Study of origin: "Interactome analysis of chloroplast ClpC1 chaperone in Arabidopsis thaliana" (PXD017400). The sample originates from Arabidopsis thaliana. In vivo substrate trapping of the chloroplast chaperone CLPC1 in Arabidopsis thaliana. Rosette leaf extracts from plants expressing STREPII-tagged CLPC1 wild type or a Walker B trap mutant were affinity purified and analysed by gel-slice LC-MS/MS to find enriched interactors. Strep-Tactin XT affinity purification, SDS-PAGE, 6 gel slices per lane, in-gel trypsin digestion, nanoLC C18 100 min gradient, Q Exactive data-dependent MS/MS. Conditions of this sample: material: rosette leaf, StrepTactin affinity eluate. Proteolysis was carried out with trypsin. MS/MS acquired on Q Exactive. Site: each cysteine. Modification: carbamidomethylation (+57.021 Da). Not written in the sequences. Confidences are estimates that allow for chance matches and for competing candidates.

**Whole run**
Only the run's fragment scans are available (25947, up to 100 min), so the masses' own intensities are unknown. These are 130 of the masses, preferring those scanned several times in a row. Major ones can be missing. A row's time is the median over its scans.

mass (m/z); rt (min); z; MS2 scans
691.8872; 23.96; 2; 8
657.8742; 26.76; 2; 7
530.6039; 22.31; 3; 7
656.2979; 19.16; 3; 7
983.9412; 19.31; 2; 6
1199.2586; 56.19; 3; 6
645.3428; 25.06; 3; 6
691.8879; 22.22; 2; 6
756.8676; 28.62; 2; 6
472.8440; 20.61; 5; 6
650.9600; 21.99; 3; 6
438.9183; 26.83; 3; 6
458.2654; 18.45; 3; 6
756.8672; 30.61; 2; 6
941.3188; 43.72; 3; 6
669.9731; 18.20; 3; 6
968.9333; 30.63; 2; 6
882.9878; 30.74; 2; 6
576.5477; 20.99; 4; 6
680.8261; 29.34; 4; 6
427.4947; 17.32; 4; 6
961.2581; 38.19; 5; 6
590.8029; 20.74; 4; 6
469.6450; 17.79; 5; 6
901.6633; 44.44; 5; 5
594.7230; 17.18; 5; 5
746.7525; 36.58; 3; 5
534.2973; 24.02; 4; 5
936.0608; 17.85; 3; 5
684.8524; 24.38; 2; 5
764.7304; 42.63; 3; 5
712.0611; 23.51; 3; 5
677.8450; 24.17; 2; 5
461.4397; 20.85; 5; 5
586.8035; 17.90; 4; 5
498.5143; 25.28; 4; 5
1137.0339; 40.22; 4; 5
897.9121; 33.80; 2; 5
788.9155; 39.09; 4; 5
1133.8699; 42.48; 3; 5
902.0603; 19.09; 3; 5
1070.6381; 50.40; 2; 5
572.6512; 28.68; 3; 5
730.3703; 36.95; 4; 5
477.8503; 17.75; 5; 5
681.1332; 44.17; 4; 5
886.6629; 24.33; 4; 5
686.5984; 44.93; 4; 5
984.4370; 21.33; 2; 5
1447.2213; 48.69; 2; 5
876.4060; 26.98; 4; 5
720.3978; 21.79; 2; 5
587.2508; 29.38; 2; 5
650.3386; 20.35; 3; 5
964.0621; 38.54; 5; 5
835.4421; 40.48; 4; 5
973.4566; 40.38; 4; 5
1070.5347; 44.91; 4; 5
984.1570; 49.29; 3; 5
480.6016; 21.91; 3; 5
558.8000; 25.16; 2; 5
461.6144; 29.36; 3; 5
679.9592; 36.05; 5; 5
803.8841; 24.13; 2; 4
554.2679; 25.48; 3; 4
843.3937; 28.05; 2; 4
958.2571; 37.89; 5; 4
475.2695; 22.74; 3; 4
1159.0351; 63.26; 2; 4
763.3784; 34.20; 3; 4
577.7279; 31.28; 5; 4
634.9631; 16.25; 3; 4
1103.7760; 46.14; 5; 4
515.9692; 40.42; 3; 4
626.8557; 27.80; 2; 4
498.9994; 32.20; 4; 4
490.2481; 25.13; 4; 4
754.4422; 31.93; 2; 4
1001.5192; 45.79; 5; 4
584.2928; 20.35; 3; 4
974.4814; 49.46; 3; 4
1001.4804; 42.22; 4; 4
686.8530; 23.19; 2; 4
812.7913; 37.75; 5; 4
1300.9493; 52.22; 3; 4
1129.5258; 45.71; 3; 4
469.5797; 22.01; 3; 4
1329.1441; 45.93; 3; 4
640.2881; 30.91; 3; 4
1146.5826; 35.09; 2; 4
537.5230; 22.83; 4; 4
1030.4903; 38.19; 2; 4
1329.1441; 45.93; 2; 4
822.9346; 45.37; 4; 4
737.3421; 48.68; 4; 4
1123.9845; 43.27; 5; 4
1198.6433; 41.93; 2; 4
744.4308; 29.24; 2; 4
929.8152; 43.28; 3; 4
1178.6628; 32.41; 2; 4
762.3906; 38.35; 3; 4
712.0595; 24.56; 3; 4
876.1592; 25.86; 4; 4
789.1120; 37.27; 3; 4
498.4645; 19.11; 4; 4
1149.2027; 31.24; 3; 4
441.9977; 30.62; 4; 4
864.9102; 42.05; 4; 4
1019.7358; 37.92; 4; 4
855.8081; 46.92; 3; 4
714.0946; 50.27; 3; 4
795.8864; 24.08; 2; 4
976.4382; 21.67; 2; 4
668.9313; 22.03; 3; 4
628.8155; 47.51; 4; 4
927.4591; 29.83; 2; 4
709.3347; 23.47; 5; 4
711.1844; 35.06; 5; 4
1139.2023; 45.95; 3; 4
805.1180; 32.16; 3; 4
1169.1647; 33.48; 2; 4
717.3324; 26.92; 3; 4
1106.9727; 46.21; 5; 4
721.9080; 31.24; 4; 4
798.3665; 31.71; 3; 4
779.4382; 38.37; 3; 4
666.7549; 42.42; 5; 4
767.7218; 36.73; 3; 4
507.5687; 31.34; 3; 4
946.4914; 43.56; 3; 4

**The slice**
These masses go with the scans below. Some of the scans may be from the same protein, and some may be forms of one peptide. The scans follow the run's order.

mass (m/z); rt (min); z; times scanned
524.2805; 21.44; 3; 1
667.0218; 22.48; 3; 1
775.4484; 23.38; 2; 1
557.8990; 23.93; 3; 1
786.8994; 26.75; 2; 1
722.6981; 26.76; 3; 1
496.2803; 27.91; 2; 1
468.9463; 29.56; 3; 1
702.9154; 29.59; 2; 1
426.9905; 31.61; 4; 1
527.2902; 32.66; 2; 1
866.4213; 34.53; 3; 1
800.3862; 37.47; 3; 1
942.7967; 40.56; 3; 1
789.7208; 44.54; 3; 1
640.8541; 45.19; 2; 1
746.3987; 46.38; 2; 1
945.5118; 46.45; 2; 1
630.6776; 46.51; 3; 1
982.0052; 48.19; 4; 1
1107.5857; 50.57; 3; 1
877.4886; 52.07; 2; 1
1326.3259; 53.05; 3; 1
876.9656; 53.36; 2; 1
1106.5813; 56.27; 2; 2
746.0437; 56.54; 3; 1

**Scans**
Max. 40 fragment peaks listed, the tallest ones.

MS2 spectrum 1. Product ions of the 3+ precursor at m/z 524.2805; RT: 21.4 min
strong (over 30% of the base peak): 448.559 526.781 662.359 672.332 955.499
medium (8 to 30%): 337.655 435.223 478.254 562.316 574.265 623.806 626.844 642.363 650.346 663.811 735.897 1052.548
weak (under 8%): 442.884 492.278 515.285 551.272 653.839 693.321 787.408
Peak identities: 478.254 is y9++, 526.781 is y10++, 551.272 is y5+, 650.346 is y6+, 787.408 is y7+, 955.499 is y9+, 1052.548 is y10+
What it could be: {"LIEYPPAHVSTSTR": "90%"}

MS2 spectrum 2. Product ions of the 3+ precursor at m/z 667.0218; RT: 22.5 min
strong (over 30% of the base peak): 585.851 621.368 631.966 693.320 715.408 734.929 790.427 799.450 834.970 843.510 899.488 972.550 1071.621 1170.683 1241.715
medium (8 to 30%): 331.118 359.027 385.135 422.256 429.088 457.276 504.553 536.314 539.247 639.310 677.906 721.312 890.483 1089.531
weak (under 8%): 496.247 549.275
Peak identities: 331.118 is b3+, 385.135 is b4-NH3+, 422.256 is y7++, 536.314 is y9++, 585.851 is y10++, 621.368 is y11++, 677.906 is y12++, 715.408 is y6+, 734.929 is y13++, 799.450 is y14++, 834.970 is y15++, 843.510 is y7+, 890.483 is y16-H2O++, 899.488 is y16++, 972.550 is y8+, 1071.621 is y9+, 1170.683 is y10+, 1241.715 is y11+
What it could be: {"SNEAENIAVVEKPLKSDR": "99%"}

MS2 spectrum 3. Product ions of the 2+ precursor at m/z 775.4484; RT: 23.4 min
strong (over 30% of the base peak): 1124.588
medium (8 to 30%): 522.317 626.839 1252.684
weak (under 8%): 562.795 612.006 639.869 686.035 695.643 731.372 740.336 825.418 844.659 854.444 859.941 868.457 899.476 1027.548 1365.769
Peak identities: 522.317 is y4+, 562.795 is y9++, 626.839 is y10++, 639.869 is b11++, 740.336 is PQYVDH internal, 899.476 is y7+, 1124.588 is y9+, 1252.684 is y10+, 1365.769 is y11+
What it could be: {"AIIKPQYVDHIPR": "99%"}

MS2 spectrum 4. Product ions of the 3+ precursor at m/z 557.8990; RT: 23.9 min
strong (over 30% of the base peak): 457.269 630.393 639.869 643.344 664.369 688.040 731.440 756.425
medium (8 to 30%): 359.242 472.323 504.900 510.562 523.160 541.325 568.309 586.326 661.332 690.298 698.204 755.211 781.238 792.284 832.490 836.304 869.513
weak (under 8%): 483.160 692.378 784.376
Peak identities: no assignments
What it could be: no confident match

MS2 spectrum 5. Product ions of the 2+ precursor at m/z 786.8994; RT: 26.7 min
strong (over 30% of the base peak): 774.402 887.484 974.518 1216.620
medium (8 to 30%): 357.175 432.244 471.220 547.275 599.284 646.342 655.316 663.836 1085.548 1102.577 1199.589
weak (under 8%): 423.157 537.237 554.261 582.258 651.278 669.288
Peak identities: 357.175 is b3+, 432.244 is y4+, 471.220 is b4+, 547.275 is y5+, 582.258 is b5-NH3+, 599.284 is b5+, 646.342 is y6+, 663.836 is y13-H2O++, 669.288 is b6-NH3+, 774.402 is y8+, 887.484 is y9+, 974.518 is y10+, 1085.548 is y11-NH3+, 1102.577 is y11+, 1199.589 is y12-NH3+, 1216.620 is y12+
What it could be: {"DLQNQSLGAVDEGVK": "99%"}

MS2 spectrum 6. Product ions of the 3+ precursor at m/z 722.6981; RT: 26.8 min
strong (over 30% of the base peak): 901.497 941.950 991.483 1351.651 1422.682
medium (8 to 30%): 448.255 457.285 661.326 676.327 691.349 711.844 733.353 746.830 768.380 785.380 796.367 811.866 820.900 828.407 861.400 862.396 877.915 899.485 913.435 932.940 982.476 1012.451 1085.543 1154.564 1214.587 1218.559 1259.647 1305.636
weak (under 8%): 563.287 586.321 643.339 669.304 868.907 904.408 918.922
Peak identities: 563.287 is y5+, 661.326 is b14-NH3++, 676.327 is y12++, 691.349 is y6+, 711.844 is y13++, 785.380 is y14++, 820.900 is y15++, 828.407 is y7+, 868.907 is y16-H2O++, 877.915 is y16++, 913.435 is y17++, 932.940 is y18-H2O++, 941.950 is y18++, 982.476 is y19-H2O++, 991.483 is y19++, 1085.543 is y10+, 1214.587 is y11+, 1351.651 is y12+, 1422.682 is y13+
What it could be: {"AIVGANAFAHESGIHQDGMLK": "99%"}

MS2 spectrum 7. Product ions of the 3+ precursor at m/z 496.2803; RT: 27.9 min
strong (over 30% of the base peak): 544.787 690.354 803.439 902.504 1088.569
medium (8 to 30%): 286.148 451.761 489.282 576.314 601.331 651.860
Peak identities: 286.148 is y2-H2O+, 451.761 is y8++, 489.282 is y4+, 544.787 is y10++, 576.314 is y5+, 601.331 is y11++, 651.860 is y12++, 690.354 is y6+, 803.439 is y7+, 902.504 is y8+, 1088.569 is y10+
What it could be: {"AITLGEVLNSKGER": "99%"}

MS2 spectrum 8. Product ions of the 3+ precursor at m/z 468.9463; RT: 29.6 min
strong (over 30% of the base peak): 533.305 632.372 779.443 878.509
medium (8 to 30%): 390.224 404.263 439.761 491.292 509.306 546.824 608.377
Peak identities: 390.224 is y6++, 404.263 is y3+, 439.761 is y7++, 509.306 is b5-H2O+, 533.305 is y4+, 546.824 is y9++, 608.377 is b6-H2O+, 632.372 is y5+, 779.443 is y6+, 878.509 is y7+
What it could be: {"QALTLVFVETKR": "99%"}

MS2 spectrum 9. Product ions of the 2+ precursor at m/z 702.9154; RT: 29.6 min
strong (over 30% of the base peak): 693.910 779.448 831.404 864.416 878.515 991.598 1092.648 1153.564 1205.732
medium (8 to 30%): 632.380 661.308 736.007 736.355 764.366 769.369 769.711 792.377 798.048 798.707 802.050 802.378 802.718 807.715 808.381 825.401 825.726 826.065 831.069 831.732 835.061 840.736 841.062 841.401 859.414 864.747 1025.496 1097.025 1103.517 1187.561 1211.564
Same neutral mass as scan 8, at another charge and at about the same time. Shared peaks include scan 8's y5+, y6+ and y7+.
Peak identities: 632.380 is y5+, 693.910 is p-H2O++, 779.448 is y6+, 878.515 is y7+, 991.598 is y8+, 1092.648 is y9+, 1205.732 is y10+
What it could be: {"QALTLVFVETKR": "99%"}

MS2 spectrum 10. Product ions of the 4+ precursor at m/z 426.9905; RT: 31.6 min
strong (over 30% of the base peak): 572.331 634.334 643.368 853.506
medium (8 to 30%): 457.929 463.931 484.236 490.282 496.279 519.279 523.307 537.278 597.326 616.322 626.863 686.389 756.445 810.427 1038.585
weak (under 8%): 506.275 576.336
Peak identities: 463.931 is y12+++, 496.279 is y13+++, 506.275 is PHTLG internal, 572.331 is y4+, 576.336 is y10++, 626.863 is y11++, 634.334 is PHTLGQ internal, 643.368 is y5+, 686.389 is y12-H2O++, 853.506 is y7+, 1038.585 is y9+
What it could be: {"AFPHTLGQPLAHFLR": "99%"}

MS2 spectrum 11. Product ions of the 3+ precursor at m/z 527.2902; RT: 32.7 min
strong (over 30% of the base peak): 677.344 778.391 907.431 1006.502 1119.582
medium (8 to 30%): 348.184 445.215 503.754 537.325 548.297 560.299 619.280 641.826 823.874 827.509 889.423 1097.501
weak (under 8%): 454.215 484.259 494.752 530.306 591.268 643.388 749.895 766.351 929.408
Peak identities: 445.215 is y7-H2O++, 454.215 is y7++, 494.752 is y8-H2O++, 503.754 is y8++, 548.297 is y4+, 560.299 is y9++, 641.826 is y10++, 677.344 is y5+, 778.391 is y6+, 889.423 is y7-H2O+, 907.431 is y7+, 1006.502 is y8+, 1119.582 is y9+
What it could be: {"LLAYLVETEMNKR": "99%"}
Likely interfering peptide: AVITVPAYFNDSQR [z=3] - 619.280 is y5+, 766.351 is y6+, 929.408 is y7+, 1097.501 is y9+

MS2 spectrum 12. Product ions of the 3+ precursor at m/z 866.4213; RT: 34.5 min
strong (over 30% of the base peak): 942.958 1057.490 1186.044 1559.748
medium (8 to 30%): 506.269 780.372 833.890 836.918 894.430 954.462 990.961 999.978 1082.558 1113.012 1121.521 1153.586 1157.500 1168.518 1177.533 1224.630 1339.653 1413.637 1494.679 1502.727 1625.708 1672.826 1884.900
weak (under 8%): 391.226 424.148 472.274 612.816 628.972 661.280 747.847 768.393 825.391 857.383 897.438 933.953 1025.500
Peak identities: 506.269 is y4+, 612.816 is y11++, 661.280 is PDLGYD internal, 768.393 is y6+, 780.372 is y14++, 836.918 is y15++, 894.430 is y16++, 897.438 is y7+, 933.953 is y17-H2O++, 942.958 is y17++, 954.462 is y8+, 990.961 is y18-H2O++, 999.978 is y18++, 1057.490 is y19++, 1082.558 is y9+, 1113.012 is y20-NH3++, 1121.521 is y20++, 1153.586 is y10+, 1177.533 is y21-NH3++, 1186.044 is y21++, 1224.630 is y11+, 1339.653 is y12+, 1502.727 is y13+, 1559.748 is y14+, 1672.826 is y15+, 1884.900 is y17+
What it could be: {"LLEQDNPDLGYDAAKGEYVDMIK": "99%"}

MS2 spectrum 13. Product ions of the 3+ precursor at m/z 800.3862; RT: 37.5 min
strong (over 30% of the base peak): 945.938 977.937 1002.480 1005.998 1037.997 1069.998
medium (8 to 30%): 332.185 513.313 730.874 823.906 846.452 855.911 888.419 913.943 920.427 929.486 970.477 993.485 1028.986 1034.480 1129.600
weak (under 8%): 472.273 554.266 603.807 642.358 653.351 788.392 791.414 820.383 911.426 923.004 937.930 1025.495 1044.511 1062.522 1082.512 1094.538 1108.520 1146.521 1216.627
Peak identities: 513.313 is y4+, 642.358 is y5+, 820.383 is y13++, 823.906 is y14-CH4SO++, 846.452 is y7+, 855.911 is y14++, 888.419 is y15-CH4SO++, 911.426 is y15-H2O++, 920.427 is y15++, 929.486 is y8-CH4SO+, 945.938 is y16-CH4SO++, 977.937 is y16++, 993.485 is y8+, 1002.480 is y17-CH4SO++, 1034.480 is y17++, 1037.997 is y18-CH4SO++, 1044.511 is y9-CH4SO+, 1069.998 is y18++, 1108.520 is y9+
What it could be: {"FLALDEADRM[Oxidation]LDM[Oxidation]GFEPQIR": "99%"}

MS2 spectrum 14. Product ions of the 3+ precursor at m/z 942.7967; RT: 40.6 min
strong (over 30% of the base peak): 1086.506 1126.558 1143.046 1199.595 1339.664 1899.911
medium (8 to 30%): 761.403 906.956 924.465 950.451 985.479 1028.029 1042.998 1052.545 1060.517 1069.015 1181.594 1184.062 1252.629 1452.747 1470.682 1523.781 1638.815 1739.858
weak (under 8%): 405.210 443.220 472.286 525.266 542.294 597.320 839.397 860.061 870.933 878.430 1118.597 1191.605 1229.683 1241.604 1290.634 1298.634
Peak identities: 525.266 is b5-NH3+, 542.294 is b5+, 761.403 is y5+, 924.465 is y6+, 950.451 is y15++, 1042.998 is y17++, 1052.545 is y7+, 1086.506 is y18++, 1143.046 is y19++, 1181.594 is y8+, 1199.595 is y20++, 1252.629 is y9+, 1298.634 is y22-NH3++, 1339.664 is y10+, 1452.747 is y11+, 1470.682 is b14-NH3+, 1523.781 is y12+, 1638.815 is y13+, 1739.858 is y14+, 1899.911 is y15+
What it could be: {"VNSQLISNACTDALSAEKYYYFIR": "99%"}

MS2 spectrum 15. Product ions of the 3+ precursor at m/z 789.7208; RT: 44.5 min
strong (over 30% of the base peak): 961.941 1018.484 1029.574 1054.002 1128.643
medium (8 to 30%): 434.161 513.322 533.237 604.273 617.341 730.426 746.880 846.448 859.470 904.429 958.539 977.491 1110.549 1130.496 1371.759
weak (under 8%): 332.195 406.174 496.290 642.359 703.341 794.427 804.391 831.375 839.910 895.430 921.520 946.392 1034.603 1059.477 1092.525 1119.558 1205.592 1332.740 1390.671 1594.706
Compared with scan 13, the neutral mass is about 32.00 Da lighter. Shared peaks include scan 13's y4+, y5+ and y7+. Shifted by that mass, divided by the ion's charge: that scan's y13++ to 804.391, y14++ to 839.910, y15++ to 904.429, y16++ to 961.941, y17++ to 1018.484.
Peak identities: 332.195 is b3+, 496.290 is y4-NH3+, 513.322 is y4+, 642.359 is y5+, 746.880 is y12++, 804.391 is y13++, 839.910 is y14++, 846.448 is y7+, 895.430 is y15-H2O++, 904.429 is y15++, 961.941 is y16++, 977.491 is y8+, 1018.484 is y17++, 1054.002 is y18++, 1092.525 is y9+, 1110.549 is y19++, 1205.592 is y10+, 1390.671 is b12+
What it could be: {"FLALDEADRMLDMGFEPQIR": "99%"}

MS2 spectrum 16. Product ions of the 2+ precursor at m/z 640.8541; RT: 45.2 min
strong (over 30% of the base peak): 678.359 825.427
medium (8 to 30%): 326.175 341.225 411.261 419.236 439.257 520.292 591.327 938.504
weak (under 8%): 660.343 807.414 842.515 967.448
Peak identities: 326.175 is b3-NH3+, 419.236 is y3+, 439.257 is b4-NH3+, 520.292 is y4+, 591.327 is y5+, 660.343 is y6-H2O+, 678.359 is y6+, 807.414 is y7-H2O+, 825.427 is y7+, 938.504 is y8+
What it could be: {"QTLLFSATFPR": "99%"}

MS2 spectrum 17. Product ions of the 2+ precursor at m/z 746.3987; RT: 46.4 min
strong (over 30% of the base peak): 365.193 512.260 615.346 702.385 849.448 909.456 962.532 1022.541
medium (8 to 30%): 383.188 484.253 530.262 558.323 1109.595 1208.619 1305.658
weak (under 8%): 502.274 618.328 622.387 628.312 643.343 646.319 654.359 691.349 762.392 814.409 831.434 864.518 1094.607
Peak identities: no assignments
What it could be: none found

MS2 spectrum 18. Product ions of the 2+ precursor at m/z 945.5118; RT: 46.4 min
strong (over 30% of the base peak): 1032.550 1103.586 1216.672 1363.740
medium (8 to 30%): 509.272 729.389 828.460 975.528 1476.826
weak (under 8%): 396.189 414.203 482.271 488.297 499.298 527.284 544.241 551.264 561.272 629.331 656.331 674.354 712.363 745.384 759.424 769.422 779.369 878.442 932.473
Peak identities: 396.189 is b4-H2O+, 414.203 is b4+, 509.272 is b5-H2O+, 527.284 is b5+, 674.354 is b6+, 712.363 is y6-NH3+, 729.389 is y6+, 769.422 is b7-H2O+, 828.460 is y7+, 975.528 is y8+, 1032.550 is y9+, 1103.586 is y10+, 1216.672 is y11+, 1363.740 is y12+, 1476.826 is y13+
What it could be: {"EGINIFLAGFVPTENLR": "99%"}

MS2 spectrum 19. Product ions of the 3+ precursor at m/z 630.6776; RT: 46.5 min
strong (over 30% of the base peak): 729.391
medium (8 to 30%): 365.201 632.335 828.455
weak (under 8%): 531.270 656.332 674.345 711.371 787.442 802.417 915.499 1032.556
Same neutral mass as scan 18, in a different charge state and at about the same time. Recurring here: scan 18's b6+, y6+, y7+ and y9+.
Peak identities: 365.201 is y6++, 632.335 is y5+, 656.332 is b6-H2O+, 674.345 is b6+, 711.371 is y6-H2O+, 729.391 is y6+, 787.442 is b7+, 828.455 is y7+, 915.499 is b9+, 1032.556 is y9+
What it could be: {"EGINIFLAGFVPTENLR": "90%"}

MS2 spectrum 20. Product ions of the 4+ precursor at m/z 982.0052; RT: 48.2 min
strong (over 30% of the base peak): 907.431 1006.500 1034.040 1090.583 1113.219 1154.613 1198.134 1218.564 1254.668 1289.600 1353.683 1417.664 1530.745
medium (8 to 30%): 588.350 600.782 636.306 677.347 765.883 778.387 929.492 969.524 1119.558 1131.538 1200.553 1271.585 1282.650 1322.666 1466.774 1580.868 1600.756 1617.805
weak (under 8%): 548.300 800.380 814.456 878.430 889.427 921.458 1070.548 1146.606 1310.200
Against scan 11, this peptide measures about 2345.14 Da heavier. The peaks in common include that scan's y4+, y5+, y6+, y7+ and y8+.
Peak identities: 548.300 is y4+, 588.350 is b5+, 600.782 is b11-H2O++, 636.306 is b12-H2O++, 677.347 is y5+, 765.883 is b14++, 778.387 is y6+, 800.380 is b15-H2O++, 814.456 is b7+, 889.427 is y7-H2O+, 907.431 is y7+, 921.458 is b17-NH3++, 969.524 is y16++, 1006.500 is y8+, 1034.040 is y17++, 1090.583 is y18++, 1113.219 is y29+++, 1131.538 is b10+, 1154.613 is y19++, 1198.134 is y20++, 1200.553 is b11-H2O+, 1218.564 is b11+, 1254.668 is y21++, 1271.585 is b12-H2O+, 1282.650 is y10+, 1289.600 is b12+, 1310.200 is y22-NH3++, 1353.683 is y11+, 1417.664 is b13+, 1466.774 is y12+, 1530.745 is b14+, 1600.756 is b15-NH3+
What it could be: {"[Gln->pyro-Glu]-QLLLHPESDDSAQLSQIETEKLLAYLVETEMNKR": "99%"}

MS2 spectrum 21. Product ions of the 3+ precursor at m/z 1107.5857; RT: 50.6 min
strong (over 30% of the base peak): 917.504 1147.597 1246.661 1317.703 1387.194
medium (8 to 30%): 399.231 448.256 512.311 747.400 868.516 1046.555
Peak identities: 399.231 is b4+, 448.256 is y4+, 512.311 is b5+, 747.400 is y7+, 868.516 is b8+, 917.504 is y9+, 1046.555 is y10+, 1147.597 is y11+, 1246.661 is y12+, 1317.703 is y13+
What it could be: {"AVDLIVKEPATLLEYSM[Oxidation]NAVTEGIDAIATTR": "90%"}

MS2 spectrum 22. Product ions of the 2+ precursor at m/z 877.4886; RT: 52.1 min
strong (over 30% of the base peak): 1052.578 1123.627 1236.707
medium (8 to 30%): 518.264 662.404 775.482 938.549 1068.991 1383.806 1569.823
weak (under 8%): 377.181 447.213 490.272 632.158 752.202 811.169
Peak identities: 518.264 is b5+, 662.404 is y6+, 775.482 is y7+, 938.549 is y8+, 1052.578 is y9+, 1123.627 is y10+, 1236.707 is y11+, 1569.823 is y14+
What it could be: {"LAADFLANYIFLAVGR": "90%"}

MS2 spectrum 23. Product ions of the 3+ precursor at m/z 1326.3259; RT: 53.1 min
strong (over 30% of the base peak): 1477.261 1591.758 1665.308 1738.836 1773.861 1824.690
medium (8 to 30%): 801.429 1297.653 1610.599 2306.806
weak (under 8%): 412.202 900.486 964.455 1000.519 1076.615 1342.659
Peak identities: 801.429 is y6+, 900.486 is y7+, 1297.653 is y22++, 1342.659 is y11+, 1477.261 is y26++, 1591.758 is y28++, 1665.308 is y29++, 1738.836 is y30++
What it could be: {"SGLATAFFNDGNTSLARPLAELMQEANQEVPEWLTR": "60%"}

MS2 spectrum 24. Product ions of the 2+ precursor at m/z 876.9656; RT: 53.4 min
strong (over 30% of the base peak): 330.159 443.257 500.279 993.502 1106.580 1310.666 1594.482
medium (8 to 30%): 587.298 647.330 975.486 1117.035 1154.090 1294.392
Peak identities: 443.257 is b4+, 500.279 is b5+, 647.330 is b6+, 975.486 is y10-H2O+, 993.502 is y10+, 1106.580 is y11+, 1310.666 is y13+
What it could be: {"[Formyl]-STLLGFLGGSEGLFAQK": "40%"}

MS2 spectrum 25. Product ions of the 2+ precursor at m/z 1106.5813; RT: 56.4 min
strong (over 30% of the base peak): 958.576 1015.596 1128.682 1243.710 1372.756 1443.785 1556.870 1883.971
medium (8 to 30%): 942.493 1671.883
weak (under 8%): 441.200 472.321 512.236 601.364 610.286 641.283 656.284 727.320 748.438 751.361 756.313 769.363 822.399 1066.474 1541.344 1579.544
Peak identities: 441.200 is PDDL internal, 472.321 is y4+, 512.236 is PDDLA internal, 601.364 is y5+, 641.283 is PDDLAE internal, 656.284 is b7+, 748.438 is y6+, 751.361 is b8-H2O+, 769.363 is b8+, 822.399 is b9-H2O+, 942.493 is y17++, 958.576 is y8+, 1015.596 is y9+, 1066.474 is b11-H2O+, 1128.682 is y10+, 1243.710 is y11+, 1372.756 is y12+, 1443.785 is y13+, 1556.870 is y14+, 1671.883 is y15+, 1883.971 is y17+
What it could be: {"AGLSPDDLAEDLGPLFEAIIR": "99%"}

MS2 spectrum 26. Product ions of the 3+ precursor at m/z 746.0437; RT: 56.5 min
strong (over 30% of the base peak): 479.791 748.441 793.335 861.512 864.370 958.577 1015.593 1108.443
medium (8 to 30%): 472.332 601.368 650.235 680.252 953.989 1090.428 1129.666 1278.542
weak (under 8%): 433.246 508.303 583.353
Compared with scan 25, the neutral mass is about 23.96 Da heavier. Recurring here: scan 25's y4+, y5+, y6+, y8+ and y9+. Moved by the same mass: that scan's b7+ to 680.252, b8+ to 793.335.
Peak identities: 472.332 is y4+, 479.791 is y8++, 508.303 is y9++, 583.353 is y5-H2O+, 601.368 is y5+, 680.252 is b7+, 748.441 is y6+, 793.335 is b8+, 861.512 is y7+, 864.370 is b9+, 958.577 is y8+, 1015.593 is y9+, 1090.428 is b11-H2O+, 1108.443 is b11+, 1278.542 is b13+
What it could be: {"AGLSPDDLAEDLGPLFEAIIR + an aluminium ion in place of three protons (+23.958 Da) (site open)": "90%"}

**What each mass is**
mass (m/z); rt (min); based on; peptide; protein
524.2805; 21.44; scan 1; LIEYPPAHVSTSTR; LPR2
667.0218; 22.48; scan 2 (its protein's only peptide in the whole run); SNEAENIAVVEKPLKSDR; ISA1 (rests on one peptide)
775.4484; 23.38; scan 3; AIIKPQYVDHIPR; ABCE2
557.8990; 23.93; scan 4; unassigned; -
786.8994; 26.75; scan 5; DLQNQSLGAVDEGVK; Selenoprotein O (A0A178U9F5)
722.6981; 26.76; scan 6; AIVGANAFAHESGIHQDGMLK; IPMS1 (or a close relative)
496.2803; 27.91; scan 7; AITLGEVLNSKGER; Selenoprotein O (A0A178U9F5)
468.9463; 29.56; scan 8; QALTLVFVETKR; RH37
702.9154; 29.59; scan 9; QALTLVFVETKR; RH37
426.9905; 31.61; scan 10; AFPHTLGQPLAHFLR; PFP-ALPHA1 (or a close relative)
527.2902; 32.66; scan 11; LLAYLVETEMNKR; PFP-ALPHA1 (or a close relative)
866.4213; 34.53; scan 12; LLEQDNPDLGYDAAKGEYVDMIK; At2g33210
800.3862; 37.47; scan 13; FLALDEADRM[Oxidation]LDM[Oxidation]GFEPQIR; RH37 (or a close relative)
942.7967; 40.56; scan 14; VNSQLISNACTDALSAEKYYYFIR; PFP-ALPHA1
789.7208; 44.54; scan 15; FLALDEADRMLDMGFEPQIR; RH37 (or a close relative)
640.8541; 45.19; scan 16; QTLLFSATFPR; RH37
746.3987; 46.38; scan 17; unassigned; -
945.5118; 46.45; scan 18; EGINIFLAGFVPTENLR; ABCE2
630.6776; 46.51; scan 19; EGINIFLAGFVPTENLR; ABCE2
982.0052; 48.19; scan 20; [Gln->pyro-Glu]-QLLLHPESDDSAQLSQIETEKLLAYLVETEMNKR; PFP-ALPHA1 (or a close relative)
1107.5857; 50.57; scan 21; AVDLIVKEPATLLEYSM[Oxidation]NAVTEGIDAIATTR; IPMS1 (or a close relative)
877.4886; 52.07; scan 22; LAADFLANYIFLAVGR; RH37
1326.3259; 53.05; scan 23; SGLATAFFNDGNTSLARPLAELMQEANQEVPEWLTR (uncertain); RH37, if the peptide is right
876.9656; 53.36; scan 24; [Formyl]-STLLGFLGGSEGLFAQK (only a guess); PFP-ALPHA1, if the peptide is right
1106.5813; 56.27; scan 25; AGLSPDDLAEDLGPLFEAIIR; SVR3
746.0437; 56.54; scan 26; AGLSPDDLAEDLGPLFEAIIR, carrying an aluminium ion in place of three protons (+23.958 Da) at an undetermined site; SVR3

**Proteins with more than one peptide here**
- Scans 3, 18 and 19: 2 peptides of ABC transporter E family member 2 (ABCE2, Q8LPJ4). These scans cover residues 166-178 and 307-323 of its 605 residues.
- Scans 5 and 7: 2 peptides of Selenoprotein O (AXX17_At5g12450, A0A178U9F5). These scans cover residues 73-87 and 197-210 of its 633 residues.
- Scans 6 and 21: 2 peptides of 2-isopropylmalate synthase 1, chloroplastic (IPMS1, Q9LPR4). These scans cover residues 381-401 and 533-563 of its 631 residues. Each could also come from a close relative.
- Scans 8, 9, 13, 15, 16 and 22: 4 peptides of DEAD-box ATP-dependent RNA helicase 37 (RH37, Q84W89). These scans cover residues 314-333, 348-358, 363-378 and 418-429 of its 633 residues. 1 of the peptides could also come from a close relative. Scan 23 may belong here too.
- Scans 10, 11, 14 and 20: 4 peptides of Pyrophosphate--fructose 6-phosphate 1-phosphotransferase subunit alpha 1 (PFP-ALPHA1, Q9SYP2). These scans cover residues 56-70, 240-263 and 377-410 of its 614 residues. 3 of the peptides could also come from a close relative. Scan 24 may belong here too.